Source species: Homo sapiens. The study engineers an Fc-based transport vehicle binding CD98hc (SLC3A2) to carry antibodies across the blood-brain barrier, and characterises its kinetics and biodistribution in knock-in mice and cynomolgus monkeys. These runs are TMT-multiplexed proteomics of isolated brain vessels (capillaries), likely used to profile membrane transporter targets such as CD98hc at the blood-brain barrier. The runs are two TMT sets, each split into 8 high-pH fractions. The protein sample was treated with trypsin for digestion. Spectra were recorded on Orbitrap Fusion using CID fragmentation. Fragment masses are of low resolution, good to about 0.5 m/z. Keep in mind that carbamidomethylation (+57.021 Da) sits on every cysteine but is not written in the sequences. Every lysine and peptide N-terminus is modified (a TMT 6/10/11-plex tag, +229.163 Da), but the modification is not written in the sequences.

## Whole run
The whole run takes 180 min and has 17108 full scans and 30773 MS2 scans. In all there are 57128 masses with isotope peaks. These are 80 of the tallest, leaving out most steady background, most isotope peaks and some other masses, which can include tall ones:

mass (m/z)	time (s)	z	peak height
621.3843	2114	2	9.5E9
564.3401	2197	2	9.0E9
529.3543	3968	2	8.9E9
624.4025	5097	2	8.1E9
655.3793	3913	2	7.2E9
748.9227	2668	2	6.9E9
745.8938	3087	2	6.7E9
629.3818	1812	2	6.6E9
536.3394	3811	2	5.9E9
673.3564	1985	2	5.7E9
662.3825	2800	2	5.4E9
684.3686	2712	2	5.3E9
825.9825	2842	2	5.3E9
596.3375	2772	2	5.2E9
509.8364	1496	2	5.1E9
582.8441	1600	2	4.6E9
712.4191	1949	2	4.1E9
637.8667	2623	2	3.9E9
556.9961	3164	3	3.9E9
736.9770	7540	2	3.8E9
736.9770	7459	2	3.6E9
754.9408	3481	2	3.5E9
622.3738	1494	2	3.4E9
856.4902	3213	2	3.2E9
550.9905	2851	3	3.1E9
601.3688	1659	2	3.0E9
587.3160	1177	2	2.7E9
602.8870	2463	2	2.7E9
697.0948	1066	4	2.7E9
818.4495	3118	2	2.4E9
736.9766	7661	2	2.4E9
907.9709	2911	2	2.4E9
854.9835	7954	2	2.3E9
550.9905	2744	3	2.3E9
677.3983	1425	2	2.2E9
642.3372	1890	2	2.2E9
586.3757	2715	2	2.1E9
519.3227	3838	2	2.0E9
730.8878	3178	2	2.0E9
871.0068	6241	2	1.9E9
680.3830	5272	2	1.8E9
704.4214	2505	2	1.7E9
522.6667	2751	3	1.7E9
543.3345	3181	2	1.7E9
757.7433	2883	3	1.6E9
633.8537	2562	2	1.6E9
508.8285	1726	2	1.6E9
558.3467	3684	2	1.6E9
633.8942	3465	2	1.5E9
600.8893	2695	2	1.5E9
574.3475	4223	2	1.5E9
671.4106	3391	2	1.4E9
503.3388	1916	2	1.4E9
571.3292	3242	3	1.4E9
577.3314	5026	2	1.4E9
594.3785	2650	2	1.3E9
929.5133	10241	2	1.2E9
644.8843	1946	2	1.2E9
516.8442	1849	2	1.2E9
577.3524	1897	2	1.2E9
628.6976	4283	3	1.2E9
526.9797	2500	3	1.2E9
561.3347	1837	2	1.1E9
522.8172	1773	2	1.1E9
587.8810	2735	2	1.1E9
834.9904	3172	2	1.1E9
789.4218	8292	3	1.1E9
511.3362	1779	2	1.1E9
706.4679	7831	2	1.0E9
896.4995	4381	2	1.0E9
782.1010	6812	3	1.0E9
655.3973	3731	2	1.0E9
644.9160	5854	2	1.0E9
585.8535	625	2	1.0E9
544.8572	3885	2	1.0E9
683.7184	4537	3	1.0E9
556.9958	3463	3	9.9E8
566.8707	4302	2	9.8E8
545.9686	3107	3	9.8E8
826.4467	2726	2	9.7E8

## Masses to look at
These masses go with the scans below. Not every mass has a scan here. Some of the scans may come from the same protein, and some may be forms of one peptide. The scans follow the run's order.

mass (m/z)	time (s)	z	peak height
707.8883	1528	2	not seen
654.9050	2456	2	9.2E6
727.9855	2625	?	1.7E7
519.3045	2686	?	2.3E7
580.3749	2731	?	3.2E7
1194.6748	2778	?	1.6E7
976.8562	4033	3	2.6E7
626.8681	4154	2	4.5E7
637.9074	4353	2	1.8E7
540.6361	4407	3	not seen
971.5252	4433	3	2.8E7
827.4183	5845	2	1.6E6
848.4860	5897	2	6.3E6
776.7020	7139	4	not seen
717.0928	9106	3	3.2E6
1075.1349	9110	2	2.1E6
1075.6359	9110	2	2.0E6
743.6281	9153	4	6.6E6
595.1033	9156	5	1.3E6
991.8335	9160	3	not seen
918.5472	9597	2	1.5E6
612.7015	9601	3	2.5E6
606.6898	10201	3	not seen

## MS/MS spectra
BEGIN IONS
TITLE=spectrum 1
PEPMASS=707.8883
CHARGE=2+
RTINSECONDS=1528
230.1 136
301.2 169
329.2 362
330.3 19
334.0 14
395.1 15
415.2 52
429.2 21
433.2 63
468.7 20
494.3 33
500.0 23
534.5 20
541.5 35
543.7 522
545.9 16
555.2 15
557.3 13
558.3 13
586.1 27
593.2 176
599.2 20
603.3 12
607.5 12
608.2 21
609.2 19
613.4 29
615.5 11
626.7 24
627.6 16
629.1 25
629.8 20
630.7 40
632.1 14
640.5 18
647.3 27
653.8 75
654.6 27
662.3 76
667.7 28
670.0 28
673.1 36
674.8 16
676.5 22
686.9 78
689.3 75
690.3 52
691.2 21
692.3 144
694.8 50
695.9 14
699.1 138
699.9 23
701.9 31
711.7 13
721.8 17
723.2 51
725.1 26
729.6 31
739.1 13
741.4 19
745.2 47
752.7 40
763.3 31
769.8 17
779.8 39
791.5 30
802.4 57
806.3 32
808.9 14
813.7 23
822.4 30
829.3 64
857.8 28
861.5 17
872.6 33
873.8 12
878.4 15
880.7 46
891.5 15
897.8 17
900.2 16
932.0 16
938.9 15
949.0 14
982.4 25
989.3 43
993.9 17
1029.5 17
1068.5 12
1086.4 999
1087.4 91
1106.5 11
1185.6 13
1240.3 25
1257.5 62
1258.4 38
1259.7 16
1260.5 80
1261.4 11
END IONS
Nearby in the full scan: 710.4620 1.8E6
Sequence: VPCHVCGK
Confidence: 99%
Interpreted peaks: 1086.4 (y7), 543.7 (y7²⁺), 329.2 (b1), 593.2 (y3), 301.2 (a1), 692.3 (y4), 699.1 (p-H2O²⁺), 1087.4 (y7+i), 829.3 (y5), 433.2 (y2), 723.2 (b4), 989.3 (y6), 822.4 (b5), 982.4 (b6)

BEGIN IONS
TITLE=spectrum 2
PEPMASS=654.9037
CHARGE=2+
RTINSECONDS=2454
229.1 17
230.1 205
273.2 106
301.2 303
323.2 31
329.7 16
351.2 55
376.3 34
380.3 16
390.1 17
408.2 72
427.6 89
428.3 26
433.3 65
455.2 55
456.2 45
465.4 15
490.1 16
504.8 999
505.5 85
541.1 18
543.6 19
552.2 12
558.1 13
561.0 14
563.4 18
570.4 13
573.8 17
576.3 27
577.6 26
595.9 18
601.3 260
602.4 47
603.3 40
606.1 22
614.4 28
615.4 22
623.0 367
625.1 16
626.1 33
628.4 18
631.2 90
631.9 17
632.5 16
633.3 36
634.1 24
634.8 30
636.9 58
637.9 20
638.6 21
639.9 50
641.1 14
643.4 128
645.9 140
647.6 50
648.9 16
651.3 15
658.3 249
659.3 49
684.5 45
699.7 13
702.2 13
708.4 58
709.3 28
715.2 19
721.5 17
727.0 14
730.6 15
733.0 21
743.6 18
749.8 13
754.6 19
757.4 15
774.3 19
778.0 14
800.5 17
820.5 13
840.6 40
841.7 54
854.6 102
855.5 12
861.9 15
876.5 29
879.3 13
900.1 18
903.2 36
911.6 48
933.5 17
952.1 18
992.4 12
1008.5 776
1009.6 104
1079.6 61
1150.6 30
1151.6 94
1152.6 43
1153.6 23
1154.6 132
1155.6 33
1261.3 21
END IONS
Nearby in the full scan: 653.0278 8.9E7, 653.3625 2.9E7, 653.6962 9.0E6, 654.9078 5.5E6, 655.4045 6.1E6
Sequence: APGPVGPAGK
Confidence: 99%
Interpreted peaks: 504.8 (y9²⁺), 1008.5 (y9), 301.2 (b1), 601.3 (y4), 658.3 (y5), 645.9 (p-H2O²⁺), 273.2 (a1), 1009.6 (y9+i), 854.6 (y7), 427.6 (y7²⁺), 433.3 (y2), 708.4 (b6), 455.2 (b3), 659.3 (y5+i), 911.6 (y8), 602.4 (y4+i), 376.3 (y1), 876.5 (b8), 709.3 (b6+i), 855.5 (y7+i)

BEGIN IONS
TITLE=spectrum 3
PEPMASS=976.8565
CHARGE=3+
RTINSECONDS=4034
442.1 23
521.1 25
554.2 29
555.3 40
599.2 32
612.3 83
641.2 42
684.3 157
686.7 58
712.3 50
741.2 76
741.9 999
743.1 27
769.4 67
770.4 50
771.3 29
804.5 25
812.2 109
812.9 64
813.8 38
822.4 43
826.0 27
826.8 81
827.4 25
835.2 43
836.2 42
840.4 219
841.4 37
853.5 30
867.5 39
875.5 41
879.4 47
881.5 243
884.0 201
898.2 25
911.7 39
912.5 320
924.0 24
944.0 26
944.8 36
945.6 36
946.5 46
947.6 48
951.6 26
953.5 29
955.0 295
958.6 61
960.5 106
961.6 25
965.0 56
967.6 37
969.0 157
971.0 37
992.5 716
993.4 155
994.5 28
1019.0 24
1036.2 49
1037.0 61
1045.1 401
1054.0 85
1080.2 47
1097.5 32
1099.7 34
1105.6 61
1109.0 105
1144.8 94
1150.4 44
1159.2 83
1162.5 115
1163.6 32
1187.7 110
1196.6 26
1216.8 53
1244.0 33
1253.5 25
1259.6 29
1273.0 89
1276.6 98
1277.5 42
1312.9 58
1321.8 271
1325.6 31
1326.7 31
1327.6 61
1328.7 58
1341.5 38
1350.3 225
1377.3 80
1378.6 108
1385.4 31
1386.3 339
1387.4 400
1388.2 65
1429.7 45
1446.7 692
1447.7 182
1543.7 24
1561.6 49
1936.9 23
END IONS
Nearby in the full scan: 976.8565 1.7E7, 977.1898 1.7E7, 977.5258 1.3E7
Sequence: GPP(ox)GSAGAP(ox)GKDGLNGLP(ox)GPIGP(ox)P(ox)GPR
Confidence: 55%
Close rivals: GPP(ox)GSAGAP(ox)GKDGLNGLP(ox)GPIGPP(ox)GP(ox)R (confidence 10%)
Interpreted peaks, assuming the first: 741.9 (b12²⁺), 992.5 (y10), 1446.7 (y15), 1045.1 (y19²⁺), 912.5 (b16²⁺), 1321.8 (y26²⁺), 881.5 (y26³⁺), 840.4 (b8), 884.0 (b15²⁺), 1447.7 (y15+i), 969.0 (b17²⁺), 684.3 (b11²⁺ or a6), 993.4 (y10+i), 1162.5 (y12), 1187.7 (b22²⁺), 1109.0 (y21²⁺), 1276.6 (y13), 1144.8 (y22²⁺), 1273.0 (y25²⁺), 1054.0 (b19²⁺), 1159.2 (b21²⁺), 612.3 (y6), 826.8 (b14²⁺), 769.4 (b7), 1105.6 (y11), 1216.8 (y24²⁺), 712.3 (b6), 879.4 (y9), 1429.7 (y15-NH3), 1277.5 (y13+i), 641.2 (b5), 555.3 (y5), 841.4 (b8+i), 1163.6 (y12+i), 953.5 (b9), 554.2 (b4), 442.1 (y4), 1936.9 (b17)

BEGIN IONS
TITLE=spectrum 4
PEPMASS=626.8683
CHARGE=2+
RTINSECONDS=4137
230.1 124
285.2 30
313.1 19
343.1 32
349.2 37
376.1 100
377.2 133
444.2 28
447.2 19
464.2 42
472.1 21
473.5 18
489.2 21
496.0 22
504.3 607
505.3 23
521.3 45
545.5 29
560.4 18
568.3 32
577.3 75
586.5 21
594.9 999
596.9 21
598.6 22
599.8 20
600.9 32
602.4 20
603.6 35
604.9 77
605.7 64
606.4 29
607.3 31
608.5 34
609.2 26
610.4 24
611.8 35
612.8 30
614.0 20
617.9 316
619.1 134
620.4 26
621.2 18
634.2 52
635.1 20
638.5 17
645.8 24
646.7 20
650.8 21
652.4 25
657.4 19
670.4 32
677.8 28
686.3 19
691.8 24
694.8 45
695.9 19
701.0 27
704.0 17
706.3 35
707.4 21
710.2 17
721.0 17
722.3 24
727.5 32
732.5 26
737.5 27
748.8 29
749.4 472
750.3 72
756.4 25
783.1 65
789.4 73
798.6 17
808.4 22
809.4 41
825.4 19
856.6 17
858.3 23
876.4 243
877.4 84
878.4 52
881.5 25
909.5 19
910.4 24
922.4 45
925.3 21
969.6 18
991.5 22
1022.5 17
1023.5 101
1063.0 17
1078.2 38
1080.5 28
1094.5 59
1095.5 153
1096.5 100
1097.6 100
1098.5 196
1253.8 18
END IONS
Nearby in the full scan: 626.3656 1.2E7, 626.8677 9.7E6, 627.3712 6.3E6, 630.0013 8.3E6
Sequence: FSGLDGAK
Confidence: 99%
Interpreted peaks: 504.3 (y3), 749.4 (b5), 617.9 (p-H2O²⁺), 876.4 (y7), 377.2 (b1), 376.1 (y1), 877.4 (b7), 789.4 (y6), 750.3 (b5+i), 878.4 (b7+i), 634.2 (b4), 521.3 (b3), 464.2 (b2), 349.2 (a1), 505.3 (y3+i), 858.3 (y7-H2O), 635.1 (b4+i)

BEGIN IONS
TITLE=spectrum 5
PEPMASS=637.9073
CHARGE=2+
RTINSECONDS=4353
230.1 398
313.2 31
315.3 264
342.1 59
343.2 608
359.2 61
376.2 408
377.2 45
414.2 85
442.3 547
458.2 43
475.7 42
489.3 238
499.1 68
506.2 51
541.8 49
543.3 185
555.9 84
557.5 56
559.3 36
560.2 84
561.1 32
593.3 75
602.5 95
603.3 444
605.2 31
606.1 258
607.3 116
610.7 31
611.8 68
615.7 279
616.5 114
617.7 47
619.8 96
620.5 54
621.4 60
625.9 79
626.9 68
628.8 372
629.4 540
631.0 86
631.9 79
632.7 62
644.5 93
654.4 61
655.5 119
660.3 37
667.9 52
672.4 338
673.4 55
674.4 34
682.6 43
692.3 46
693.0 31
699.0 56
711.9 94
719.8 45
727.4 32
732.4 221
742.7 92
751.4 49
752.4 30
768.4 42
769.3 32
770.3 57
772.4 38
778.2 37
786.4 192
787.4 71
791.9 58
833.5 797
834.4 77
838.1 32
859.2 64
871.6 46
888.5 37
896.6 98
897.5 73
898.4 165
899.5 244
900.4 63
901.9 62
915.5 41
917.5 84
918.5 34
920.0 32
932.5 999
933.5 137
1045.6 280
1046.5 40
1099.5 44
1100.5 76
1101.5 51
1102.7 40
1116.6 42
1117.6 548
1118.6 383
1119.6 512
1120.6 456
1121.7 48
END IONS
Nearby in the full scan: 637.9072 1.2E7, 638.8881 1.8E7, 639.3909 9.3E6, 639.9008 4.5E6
Sequence: LVTENLK
Confidence: 99%
Interpreted peaks: 932.5 (y6), 833.5 (y5), 343.2 (b1), 442.3 (b2), 603.3 (y3), 376.2 (y1), 628.8 (p-H2O²⁺), 672.4 (b4), 315.3 (a1), 899.5 (b6), 489.3 (y2), 732.4 (y4), 786.4 (b5), 543.3 (b3), 933.5 (y6+i), 414.2 (a2), 834.4 (y5+i), 787.4 (b5+i), 900.4 (b6+i), 359.2 (y1-NH3), 654.4 (b4-H2O), 673.4 (b4+i), 377.2 (y1+i), 768.4 (b5-H2O), 915.5 (y6-NH3)

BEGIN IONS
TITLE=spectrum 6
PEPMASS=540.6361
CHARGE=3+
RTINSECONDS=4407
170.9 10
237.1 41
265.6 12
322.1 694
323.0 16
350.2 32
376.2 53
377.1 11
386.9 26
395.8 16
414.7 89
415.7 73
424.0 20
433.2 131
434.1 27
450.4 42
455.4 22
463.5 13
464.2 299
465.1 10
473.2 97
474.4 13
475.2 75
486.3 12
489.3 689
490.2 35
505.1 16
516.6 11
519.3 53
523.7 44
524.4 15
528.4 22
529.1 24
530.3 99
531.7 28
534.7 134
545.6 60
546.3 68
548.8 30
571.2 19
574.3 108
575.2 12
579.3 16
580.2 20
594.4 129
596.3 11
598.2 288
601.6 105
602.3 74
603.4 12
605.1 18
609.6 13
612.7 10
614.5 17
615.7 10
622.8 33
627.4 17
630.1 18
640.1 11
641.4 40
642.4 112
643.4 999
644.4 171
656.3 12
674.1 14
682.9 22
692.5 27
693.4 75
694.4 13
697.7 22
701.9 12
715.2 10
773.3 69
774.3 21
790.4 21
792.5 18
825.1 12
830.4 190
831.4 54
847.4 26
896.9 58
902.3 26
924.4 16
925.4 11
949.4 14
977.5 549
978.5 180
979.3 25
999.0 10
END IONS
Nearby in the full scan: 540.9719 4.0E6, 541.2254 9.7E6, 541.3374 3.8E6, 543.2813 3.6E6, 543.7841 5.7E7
Sequence: GQAGVMGFP(ox)GPK
Confidence: 75%
Interpreted peaks: 643.4 (y4), 322.1 (y4²⁺ or b5²⁺), 489.3 (b8²⁺), 977.5 (b8), 830.4 (b7), 644.4 (y4+i), 534.7 (p-H2O³⁺), 642.4 (b5), 574.3 (b10²⁺), 530.3 (y3), 473.2 (y2), 773.3 (b6), 831.4 (b7+i), 376.2 (y1), 237.1 (y2²⁺), 622.8 (b11²⁺), 847.4 (y6), 790.4 (y5), 774.3 (b6+i), 377.1 (y1+i)

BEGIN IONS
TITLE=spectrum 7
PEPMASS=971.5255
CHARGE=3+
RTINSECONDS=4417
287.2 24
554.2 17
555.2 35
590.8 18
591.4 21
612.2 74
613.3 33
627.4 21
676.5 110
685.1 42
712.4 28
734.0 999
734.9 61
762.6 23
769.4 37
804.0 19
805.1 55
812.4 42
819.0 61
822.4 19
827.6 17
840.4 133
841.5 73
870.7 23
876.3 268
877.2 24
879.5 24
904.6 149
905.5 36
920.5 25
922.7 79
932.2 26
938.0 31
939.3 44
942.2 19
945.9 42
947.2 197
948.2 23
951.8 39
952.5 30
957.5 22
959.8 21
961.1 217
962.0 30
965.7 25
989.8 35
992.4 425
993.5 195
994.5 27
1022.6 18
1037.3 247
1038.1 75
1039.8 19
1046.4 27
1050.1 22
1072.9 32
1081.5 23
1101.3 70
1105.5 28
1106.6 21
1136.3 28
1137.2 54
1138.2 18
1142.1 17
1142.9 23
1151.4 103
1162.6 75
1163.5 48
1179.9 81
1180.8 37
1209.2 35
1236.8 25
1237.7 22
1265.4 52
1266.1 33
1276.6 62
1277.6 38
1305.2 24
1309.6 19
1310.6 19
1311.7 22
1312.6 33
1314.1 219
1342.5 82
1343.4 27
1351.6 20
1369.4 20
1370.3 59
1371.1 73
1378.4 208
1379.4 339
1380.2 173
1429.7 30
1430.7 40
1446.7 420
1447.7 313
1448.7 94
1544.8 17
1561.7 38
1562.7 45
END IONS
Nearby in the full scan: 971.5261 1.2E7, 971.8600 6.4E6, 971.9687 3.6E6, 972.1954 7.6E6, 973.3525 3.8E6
Sequence: GPP(ox)GSAGAPGKDGLNGLP(ox)GPIGP(ox)P(ox)GPR
Confidence: 35%
Close rivals: GPP(ox)GSAGAPGKDGLNGLP(ox)GPIGPP(ox)GP(ox)R (confidence 35%)
Interpreted peaks, assuming the first: 734.0 (b12²⁺), 992.4 (y10), 1446.7 (y15), 1447.7 (y15+i), 876.3 (y26³⁺ or b15²⁺), 1037.3 (y19²⁺ or b19-H2O²⁺), 1314.1 (y26²⁺), 961.1 (b17²⁺), 993.5 (y10+i), 904.6 (b16²⁺), 840.4 (b8), 676.5 (b11²⁺), 1151.4 (b21²⁺), 1179.9 (b22²⁺ or y23²⁺), 1162.6 (y12), 612.2 (y6), 841.5 (b8+i), 1101.3 (y21²⁺), 1276.6 (y13), 819.0 (b14²⁺), 1163.5 (y12+i), 1562.7 (y16+i), 812.4 (a8), 1277.6 (y13+i), 1561.7 (y16), 769.4 (b7), 555.2 (y5), 1429.7 (y15-NH3), 712.4 (b6), 1105.5 (y11), 287.2 (b1), 879.5 (y9), 1106.6 (y11+i)

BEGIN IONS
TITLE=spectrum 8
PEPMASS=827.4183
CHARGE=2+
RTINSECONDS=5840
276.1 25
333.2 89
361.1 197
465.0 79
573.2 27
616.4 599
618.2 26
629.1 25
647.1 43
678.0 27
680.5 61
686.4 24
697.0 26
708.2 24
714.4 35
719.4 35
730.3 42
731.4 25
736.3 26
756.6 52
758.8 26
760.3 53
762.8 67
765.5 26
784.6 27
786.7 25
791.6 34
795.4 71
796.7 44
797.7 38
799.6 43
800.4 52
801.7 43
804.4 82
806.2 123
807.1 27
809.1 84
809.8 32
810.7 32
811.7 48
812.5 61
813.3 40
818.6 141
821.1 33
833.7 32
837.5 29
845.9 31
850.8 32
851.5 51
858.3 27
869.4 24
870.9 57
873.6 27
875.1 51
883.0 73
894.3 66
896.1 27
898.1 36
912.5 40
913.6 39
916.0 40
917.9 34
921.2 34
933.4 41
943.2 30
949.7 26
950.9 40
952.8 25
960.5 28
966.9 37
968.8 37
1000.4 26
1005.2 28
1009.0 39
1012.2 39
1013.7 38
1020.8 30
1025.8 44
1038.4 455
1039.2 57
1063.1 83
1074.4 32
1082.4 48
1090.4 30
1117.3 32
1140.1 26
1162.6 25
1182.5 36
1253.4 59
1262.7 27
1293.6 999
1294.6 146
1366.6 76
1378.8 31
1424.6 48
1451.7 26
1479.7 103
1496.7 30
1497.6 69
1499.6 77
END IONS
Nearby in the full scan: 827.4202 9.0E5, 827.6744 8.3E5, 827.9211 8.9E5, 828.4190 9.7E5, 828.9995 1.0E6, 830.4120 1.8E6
Sequence: MPNGMYDGSALIR
Confidence: 99%
Interpreted peaks: 1293.6 (y12), 616.4 (y6), 1038.4 (b7), 361.1 (b1), 1294.6 (y12+i), 818.6 (p-H2O²⁺), 1479.7 (b12), 333.2 (a1), 1366.6 (b11), 894.3 (y8), 1253.4 (b10), 1039.2 (b7+i), 760.3 (b5), 1082.4 (y10), 1182.5 (b9)

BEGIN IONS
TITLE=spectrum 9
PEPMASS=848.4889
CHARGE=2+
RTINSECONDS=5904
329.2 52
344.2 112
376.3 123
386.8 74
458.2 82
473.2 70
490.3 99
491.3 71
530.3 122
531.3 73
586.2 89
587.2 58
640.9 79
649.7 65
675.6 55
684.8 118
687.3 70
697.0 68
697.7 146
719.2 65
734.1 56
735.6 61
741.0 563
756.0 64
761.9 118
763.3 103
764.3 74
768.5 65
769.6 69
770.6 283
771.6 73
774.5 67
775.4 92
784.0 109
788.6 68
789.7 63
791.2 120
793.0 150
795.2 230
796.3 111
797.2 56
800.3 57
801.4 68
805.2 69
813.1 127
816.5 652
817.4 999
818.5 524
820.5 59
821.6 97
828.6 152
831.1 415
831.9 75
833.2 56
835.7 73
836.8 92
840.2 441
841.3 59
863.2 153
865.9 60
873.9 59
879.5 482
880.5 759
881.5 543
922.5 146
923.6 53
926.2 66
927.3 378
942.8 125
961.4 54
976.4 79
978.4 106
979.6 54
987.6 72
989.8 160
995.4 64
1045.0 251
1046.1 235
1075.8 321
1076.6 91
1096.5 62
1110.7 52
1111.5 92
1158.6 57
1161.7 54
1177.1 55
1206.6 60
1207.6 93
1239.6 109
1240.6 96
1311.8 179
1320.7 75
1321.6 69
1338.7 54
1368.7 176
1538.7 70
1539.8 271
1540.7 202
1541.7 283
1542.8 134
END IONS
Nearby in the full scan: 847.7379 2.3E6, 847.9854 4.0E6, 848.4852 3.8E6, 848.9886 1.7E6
Sequence: no reliable match

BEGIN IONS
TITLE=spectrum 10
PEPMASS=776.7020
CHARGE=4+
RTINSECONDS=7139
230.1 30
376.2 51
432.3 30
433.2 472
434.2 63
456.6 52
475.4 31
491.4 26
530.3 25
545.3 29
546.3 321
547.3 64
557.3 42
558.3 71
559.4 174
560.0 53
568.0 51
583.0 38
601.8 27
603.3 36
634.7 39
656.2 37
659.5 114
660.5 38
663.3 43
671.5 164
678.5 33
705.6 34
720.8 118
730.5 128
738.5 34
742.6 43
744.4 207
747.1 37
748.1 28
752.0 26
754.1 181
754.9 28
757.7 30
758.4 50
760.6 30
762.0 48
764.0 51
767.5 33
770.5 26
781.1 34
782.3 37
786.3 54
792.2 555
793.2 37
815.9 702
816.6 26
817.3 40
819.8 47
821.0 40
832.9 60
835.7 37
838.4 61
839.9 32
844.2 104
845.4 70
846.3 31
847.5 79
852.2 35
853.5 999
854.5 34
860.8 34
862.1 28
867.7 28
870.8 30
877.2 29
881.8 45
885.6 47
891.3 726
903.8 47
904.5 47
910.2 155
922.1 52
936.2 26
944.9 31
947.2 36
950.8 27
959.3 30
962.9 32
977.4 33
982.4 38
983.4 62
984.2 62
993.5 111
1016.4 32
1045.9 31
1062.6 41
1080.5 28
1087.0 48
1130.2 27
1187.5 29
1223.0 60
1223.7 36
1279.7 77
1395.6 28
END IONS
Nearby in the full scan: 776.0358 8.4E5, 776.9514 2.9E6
Sequence: RPIAQWHSLKPEEEVDALLGK
Confidence: 99%
Interpreted peaks: 853.5 (b18³⁺), 891.3 (b19³⁺), 815.9 (b17³⁺), 792.2 (b16³⁺), 433.2 (y2), 546.3 (y3), 754.1 (b15³⁺), 559.4 (b10³⁺), 910.2 (b20³⁺), 730.5 (y5), 720.8 (b14³⁺), 659.5 (y4), 993.5 (y14²⁺), 547.3 (y3+i), 434.2 (y2+i), 376.2 (y1), 660.5 (y4+i)

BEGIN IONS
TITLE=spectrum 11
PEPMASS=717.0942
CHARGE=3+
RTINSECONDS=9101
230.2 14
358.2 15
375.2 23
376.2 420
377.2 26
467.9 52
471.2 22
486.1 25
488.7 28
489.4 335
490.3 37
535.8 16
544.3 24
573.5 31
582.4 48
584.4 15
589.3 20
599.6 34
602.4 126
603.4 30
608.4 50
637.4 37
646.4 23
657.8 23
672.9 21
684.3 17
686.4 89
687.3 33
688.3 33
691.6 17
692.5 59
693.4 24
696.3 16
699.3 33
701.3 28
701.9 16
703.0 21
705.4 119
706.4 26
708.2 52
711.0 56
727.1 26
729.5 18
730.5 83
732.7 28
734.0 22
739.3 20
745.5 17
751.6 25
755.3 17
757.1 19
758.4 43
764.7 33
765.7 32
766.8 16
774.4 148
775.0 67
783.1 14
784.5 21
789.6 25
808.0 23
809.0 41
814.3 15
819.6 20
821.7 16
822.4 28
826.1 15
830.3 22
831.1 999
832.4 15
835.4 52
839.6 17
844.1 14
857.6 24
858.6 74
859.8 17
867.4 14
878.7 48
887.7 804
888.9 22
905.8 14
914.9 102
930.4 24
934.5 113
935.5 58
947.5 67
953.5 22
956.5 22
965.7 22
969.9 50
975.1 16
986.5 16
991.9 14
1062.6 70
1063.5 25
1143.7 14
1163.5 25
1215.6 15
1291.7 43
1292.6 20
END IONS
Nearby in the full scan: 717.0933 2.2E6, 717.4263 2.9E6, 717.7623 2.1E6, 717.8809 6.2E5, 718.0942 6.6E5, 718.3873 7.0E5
Sequence: YLESLVQTQQQLIK
Confidence: 99%
Interpreted peaks: 831.1 (b12²⁺), 887.7 (b13²⁺), 376.2 (y1), 489.4 (y2), 774.4 (b11²⁺), 602.4 (y3), 705.4 (b4-NH3 or y10-H2O²⁺), 934.5 (b6), 730.5 (y4), 858.6 (y5), 1062.6 (b7), 935.5 (b6+i), 835.4 (b5), 608.4 (y8²⁺), 582.4 (b8²⁺), 1291.7 (b9), 490.3 (y2+i), 603.4 (y3+i), 377.2 (y1+i), 1063.5 (b7+i), 544.3 (y7²⁺), 646.4 (b9²⁺), 657.8 (y9²⁺), 1292.6 (b9+i), 859.8 (y5+i)

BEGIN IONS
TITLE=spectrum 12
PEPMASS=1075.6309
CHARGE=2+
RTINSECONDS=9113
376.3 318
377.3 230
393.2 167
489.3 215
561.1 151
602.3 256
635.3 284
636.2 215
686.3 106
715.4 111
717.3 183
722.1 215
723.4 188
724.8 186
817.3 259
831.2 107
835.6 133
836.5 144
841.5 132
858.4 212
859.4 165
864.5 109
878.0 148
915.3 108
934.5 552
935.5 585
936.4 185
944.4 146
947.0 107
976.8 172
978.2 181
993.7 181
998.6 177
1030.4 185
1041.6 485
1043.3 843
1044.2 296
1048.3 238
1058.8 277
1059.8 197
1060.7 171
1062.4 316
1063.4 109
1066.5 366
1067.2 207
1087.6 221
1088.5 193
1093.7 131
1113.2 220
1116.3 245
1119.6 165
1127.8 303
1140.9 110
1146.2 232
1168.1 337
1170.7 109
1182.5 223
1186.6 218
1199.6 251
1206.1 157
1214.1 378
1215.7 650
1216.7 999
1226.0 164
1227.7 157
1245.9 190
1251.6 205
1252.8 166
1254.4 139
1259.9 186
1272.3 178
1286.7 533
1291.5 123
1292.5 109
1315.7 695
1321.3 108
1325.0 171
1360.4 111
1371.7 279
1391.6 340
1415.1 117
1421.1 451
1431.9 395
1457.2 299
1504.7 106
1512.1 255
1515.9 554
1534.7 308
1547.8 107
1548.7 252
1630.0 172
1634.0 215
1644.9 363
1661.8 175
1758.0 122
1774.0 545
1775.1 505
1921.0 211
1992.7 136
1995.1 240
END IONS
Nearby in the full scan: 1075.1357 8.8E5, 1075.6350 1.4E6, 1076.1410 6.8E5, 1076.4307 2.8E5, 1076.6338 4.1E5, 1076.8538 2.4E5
Sequence: YLESLVQTQ(deam)QQLIK
Confidence: 45%
Close rivals: YLESLVQ(deam)TQQQLIK (confidence 30%); YLESLVQTQQ(deam)QLIK (confidence 15%); YLESLVQTQQQ(deam)LIK (confidence 5%)
Interpreted peaks, assuming the first: 1216.7 (y8), 1315.7 (y9), 1515.9 (y11), 934.5 (b6), 1066.5 (p-H2O²⁺), 1644.9 (y12), 376.3 (y1), 1062.4 (b7), 635.3 (b3), 602.3 (y3), 1548.7 (b11), 1199.6 (y8-NH3), 489.3 (y2), 722.1 (b4), 858.4 (y5), 1661.8 (b12), 393.2 (b1), 835.6 (b5), 841.5 (y5-NH3), 1758.0 (y13), 1063.4 (b7+i)

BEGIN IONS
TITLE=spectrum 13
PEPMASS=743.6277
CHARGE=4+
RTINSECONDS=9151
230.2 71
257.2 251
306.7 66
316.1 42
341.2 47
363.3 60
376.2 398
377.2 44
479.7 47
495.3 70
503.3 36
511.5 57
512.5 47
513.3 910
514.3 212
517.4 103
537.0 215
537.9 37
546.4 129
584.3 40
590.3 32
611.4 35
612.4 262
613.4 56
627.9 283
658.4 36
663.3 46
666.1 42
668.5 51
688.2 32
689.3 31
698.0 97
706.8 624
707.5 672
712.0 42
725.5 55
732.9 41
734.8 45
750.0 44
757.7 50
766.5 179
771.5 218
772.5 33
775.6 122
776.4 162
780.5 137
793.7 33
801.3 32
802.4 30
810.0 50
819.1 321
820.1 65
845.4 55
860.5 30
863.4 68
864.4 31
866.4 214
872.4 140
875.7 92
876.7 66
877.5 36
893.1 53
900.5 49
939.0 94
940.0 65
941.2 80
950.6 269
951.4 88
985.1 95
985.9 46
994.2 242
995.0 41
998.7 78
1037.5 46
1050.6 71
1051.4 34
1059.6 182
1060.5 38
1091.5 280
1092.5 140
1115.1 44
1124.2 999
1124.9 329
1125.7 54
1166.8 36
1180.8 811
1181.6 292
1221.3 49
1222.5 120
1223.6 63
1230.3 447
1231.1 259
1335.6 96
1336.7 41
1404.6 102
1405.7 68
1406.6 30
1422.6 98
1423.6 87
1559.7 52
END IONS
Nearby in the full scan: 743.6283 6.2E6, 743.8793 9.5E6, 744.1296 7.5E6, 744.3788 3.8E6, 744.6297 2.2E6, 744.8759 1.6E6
Sequence: ICSWSLDMLSHPQDSMELVHK
Confidence: 99%
Interpreted peaks: 1124.2 (b17²⁺), 513.3 (y2), 1180.8 (b18²⁺), 706.8 (y10²⁺), 1230.3 (b19²⁺), 376.2 (y1), 819.1 (y12²⁺), 627.9 (y14³⁺), 1091.5 (b7), 950.6 (b14²⁺), 612.4 (y3), 257.2 (y2²⁺), 994.2 (b15²⁺), 771.5 (b11-H2O²⁺), 537.0 (y7²⁺), 866.4 (b20³⁺ or y13-H2O²⁺), 514.3 (y2+i), 1059.6 (b16²⁺), 766.5 (y11-H2O²⁺), 776.4 (b4), 1092.5 (b7+i), 780.5 (b11²⁺), 546.4 (y12³⁺ or b7²⁺), 775.6 (y11²⁺), 1222.5 (b8), 517.4 (y11³⁺), 1404.6 (b10-H2O), 1422.6 (b10), 698.0 (y10-H2O²⁺ or y16-H2O³⁺), 1335.6 (b9), 985.1 (b15-H2O²⁺), 875.7 (y13²⁺), 1423.6 (b10+i), 941.2 (y14²⁺), 998.7 (y15²⁺), 495.3 (y2-H2O), 863.4 (b5), 1405.7 (b10-H2O+i), 306.7 (y3²⁺), 1223.6 (b8+i), 363.3 (y4²⁺), 613.4 (y3+i), 845.4 (b5-H2O), 725.5 (y4), 893.1 (b13²⁺), 1559.7 (b11), 377.2 (y1+i), 712.0 (b10²⁺), 1336.7 (b9+i), 503.3 (b2), 658.4 (y9²⁺), 590.3 (b3), 864.4 (b5+i)

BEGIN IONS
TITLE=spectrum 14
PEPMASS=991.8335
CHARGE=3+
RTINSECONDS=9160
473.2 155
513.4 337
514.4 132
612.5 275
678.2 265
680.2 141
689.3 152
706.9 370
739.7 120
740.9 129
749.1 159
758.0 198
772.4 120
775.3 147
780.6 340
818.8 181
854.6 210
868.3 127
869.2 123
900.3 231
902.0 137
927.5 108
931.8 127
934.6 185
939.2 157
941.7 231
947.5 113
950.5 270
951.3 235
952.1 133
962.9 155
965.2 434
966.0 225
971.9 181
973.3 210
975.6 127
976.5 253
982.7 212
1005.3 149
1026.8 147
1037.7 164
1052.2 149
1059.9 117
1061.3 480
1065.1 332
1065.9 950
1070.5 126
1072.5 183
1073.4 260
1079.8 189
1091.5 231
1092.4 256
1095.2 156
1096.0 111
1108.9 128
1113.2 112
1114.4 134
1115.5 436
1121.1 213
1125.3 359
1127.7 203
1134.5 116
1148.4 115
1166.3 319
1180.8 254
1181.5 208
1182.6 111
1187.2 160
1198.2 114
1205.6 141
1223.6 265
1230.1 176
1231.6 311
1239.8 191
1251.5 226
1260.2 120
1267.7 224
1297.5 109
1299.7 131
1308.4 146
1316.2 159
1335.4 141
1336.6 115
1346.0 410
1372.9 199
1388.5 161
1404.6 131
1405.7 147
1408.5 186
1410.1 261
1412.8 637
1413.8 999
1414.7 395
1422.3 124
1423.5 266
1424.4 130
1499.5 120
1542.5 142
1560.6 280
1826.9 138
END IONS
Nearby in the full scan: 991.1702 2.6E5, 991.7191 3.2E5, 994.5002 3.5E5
Sequence: ICSWSLDMLSHPQDSMELVHK at M+2
Confidence: 99%
Interpreted peaks: 1412.8 (y10), 706.9 (y10²⁺), 780.6 (b11²⁺), 513.4 (y2), 612.5 (y3), 950.5 (b14²⁺), 1180.8 (b18²⁺), 976.5 (b6), 1091.5 (b7), 854.6 (y5), 1072.5 (y7), 1230.1 (b19²⁺), 514.4 (y2+i), 1059.9 (b16²⁺)

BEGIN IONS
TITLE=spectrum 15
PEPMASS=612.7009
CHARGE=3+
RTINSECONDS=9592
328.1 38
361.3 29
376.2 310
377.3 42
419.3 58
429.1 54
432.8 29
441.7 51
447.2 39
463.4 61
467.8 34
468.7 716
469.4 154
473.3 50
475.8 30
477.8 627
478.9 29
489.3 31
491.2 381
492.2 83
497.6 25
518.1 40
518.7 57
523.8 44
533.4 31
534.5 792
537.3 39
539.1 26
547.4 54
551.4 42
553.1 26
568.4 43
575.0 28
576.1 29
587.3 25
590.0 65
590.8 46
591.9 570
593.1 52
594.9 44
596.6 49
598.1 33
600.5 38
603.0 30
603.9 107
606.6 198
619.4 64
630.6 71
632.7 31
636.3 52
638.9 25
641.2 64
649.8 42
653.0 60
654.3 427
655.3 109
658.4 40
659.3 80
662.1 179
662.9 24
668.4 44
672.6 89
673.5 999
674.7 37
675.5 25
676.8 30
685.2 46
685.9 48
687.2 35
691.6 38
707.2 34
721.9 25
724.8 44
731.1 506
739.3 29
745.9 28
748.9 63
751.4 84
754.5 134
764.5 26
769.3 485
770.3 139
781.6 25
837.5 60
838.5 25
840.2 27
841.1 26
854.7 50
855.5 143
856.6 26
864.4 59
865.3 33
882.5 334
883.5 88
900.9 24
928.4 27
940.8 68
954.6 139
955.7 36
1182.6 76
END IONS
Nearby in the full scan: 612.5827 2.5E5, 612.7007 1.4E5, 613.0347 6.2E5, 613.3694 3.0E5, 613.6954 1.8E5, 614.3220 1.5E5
Sequence: VQVVVTVLDYDK
Confidence: 99%
Interpreted peaks: 673.5 (b10²⁺), 534.5 (b8²⁺), 468.7 (b7-H2O²⁺), 477.8 (b7²⁺), 591.9 (b9²⁺), 731.1 (b11²⁺), 769.3 (y4), 654.3 (y3), 491.2 (y2), 882.5 (y5), 376.2 (y1), 606.6 (p-H2O³⁺), 855.5 (b6), 770.3 (y4+i), 954.6 (b7), 754.5 (b5), 883.5 (y5+i), 751.4 (y4-H2O), 492.2 (y2+i), 1182.6 (b9), 864.4 (y5-H2O), 636.3 (y3-H2O), 377.3 (y1+i), 955.7 (b7+i), 865.3 (y5-H2O+i), 856.6 (b6+i)

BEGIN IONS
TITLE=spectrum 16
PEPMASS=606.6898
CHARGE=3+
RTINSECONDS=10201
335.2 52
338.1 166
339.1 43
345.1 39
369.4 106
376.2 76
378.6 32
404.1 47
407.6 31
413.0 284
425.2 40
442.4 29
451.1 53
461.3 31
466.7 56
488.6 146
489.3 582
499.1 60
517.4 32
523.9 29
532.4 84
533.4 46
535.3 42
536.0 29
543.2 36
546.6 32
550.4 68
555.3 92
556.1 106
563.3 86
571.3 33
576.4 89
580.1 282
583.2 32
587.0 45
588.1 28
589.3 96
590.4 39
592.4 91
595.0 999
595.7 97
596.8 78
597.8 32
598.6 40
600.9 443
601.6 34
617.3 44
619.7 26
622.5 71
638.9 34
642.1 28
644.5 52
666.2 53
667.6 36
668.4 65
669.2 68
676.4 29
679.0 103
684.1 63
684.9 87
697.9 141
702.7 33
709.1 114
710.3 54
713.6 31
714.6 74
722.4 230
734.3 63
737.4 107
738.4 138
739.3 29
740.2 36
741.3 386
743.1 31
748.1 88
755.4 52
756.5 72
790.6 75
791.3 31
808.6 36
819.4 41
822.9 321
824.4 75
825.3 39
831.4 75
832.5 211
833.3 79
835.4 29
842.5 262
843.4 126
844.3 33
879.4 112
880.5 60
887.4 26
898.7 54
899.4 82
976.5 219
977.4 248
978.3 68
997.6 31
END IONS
Sequence: VLLLSSPGLEELYR
Confidence: 99%
Interpreted peaks: 600.9 (p-H2O³⁺), 741.3 (b12²⁺), 822.9 (b13²⁺), 580.1 (y4), 842.5 (b6), 976.5 (y8), 338.1 (y2), 488.6 (y8²⁺), 843.4 (b6+i), 709.1 (y5), 879.4 (y7), 737.4 (b5-H2O), 555.3 (b3 or b9²⁺), 532.4 (y9²⁺), 668.4 (b4), 880.5 (y7+i), 710.3 (y5+i), 451.1 (y3), 755.4 (b5), 442.4 (b2)

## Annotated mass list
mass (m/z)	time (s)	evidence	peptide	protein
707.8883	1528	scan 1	VPCHVCGK	MAZ (or a close relative)
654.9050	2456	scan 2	APGPVGPAGK	COL1A1
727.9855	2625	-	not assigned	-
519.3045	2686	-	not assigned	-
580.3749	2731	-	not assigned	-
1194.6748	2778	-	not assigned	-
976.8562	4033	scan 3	GPP(ox)GSAGAP(ox)GKDGLNGLP(ox)GPIGP(ox)P(ox)GPR (uncertain)	COL1A1, if the peptide is right
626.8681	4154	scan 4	FSGLDGAK	COL1A1
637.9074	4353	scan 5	LVTENLK	ANO10
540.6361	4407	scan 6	GQAGVMGFP(ox)GPK (uncertain)	COL1A1, if the peptide is right
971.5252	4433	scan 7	GPP(ox)GSAGAPGKDGLNGLP(ox)GPIGP(ox)P(ox)GPR (only a guess)	COL1A1, if the peptide is right
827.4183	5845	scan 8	MPNGMYDGSALIR	CHD4
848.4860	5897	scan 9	not assigned	-
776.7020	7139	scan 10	RPIAQWHSLKPEEEVDALLGK	SYT2
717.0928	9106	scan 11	YLESLVQTQQQLIK	SNX2
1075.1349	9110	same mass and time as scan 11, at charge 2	YLESLVQTQQQLIK	SNX2
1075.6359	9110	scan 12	YLESLVQTQ(deam)QQLIK (site uncertain)	SNX2
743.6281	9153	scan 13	ICSWSLDMLSHPQDSMELVHK	DYNC1I2
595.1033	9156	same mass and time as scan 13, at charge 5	ICSWSLDMLSHPQDSMELVHK	DYNC1I2
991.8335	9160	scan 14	ICSWSLDMLSHPQDSMELVHK at M+2	DYNC1I2
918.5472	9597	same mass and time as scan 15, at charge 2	VQVVVTVLDYDK	SYT2 (or a close relative)
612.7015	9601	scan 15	VQVVVTVLDYDK	SYT2 (or a close relative)
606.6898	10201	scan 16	VLLLSSPGLEELYR	CCAR2

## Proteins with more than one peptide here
- Scans 2 and 4: 2 peptides of Collagen alpha-1(I) chain (COL1A1, P02452). These scans cover residues 270-277 and 1053-1062 of its 1464 residues. Scans 3, 6 and 7 may belong here too.
- Scans 10 and 15: 2 peptides of Synaptotagmin-2 (SYT2, Q8N9I0). These scans cover residues 353-364 and 397-417 of its 419 residues. 1 of the peptides could also come from a close relative.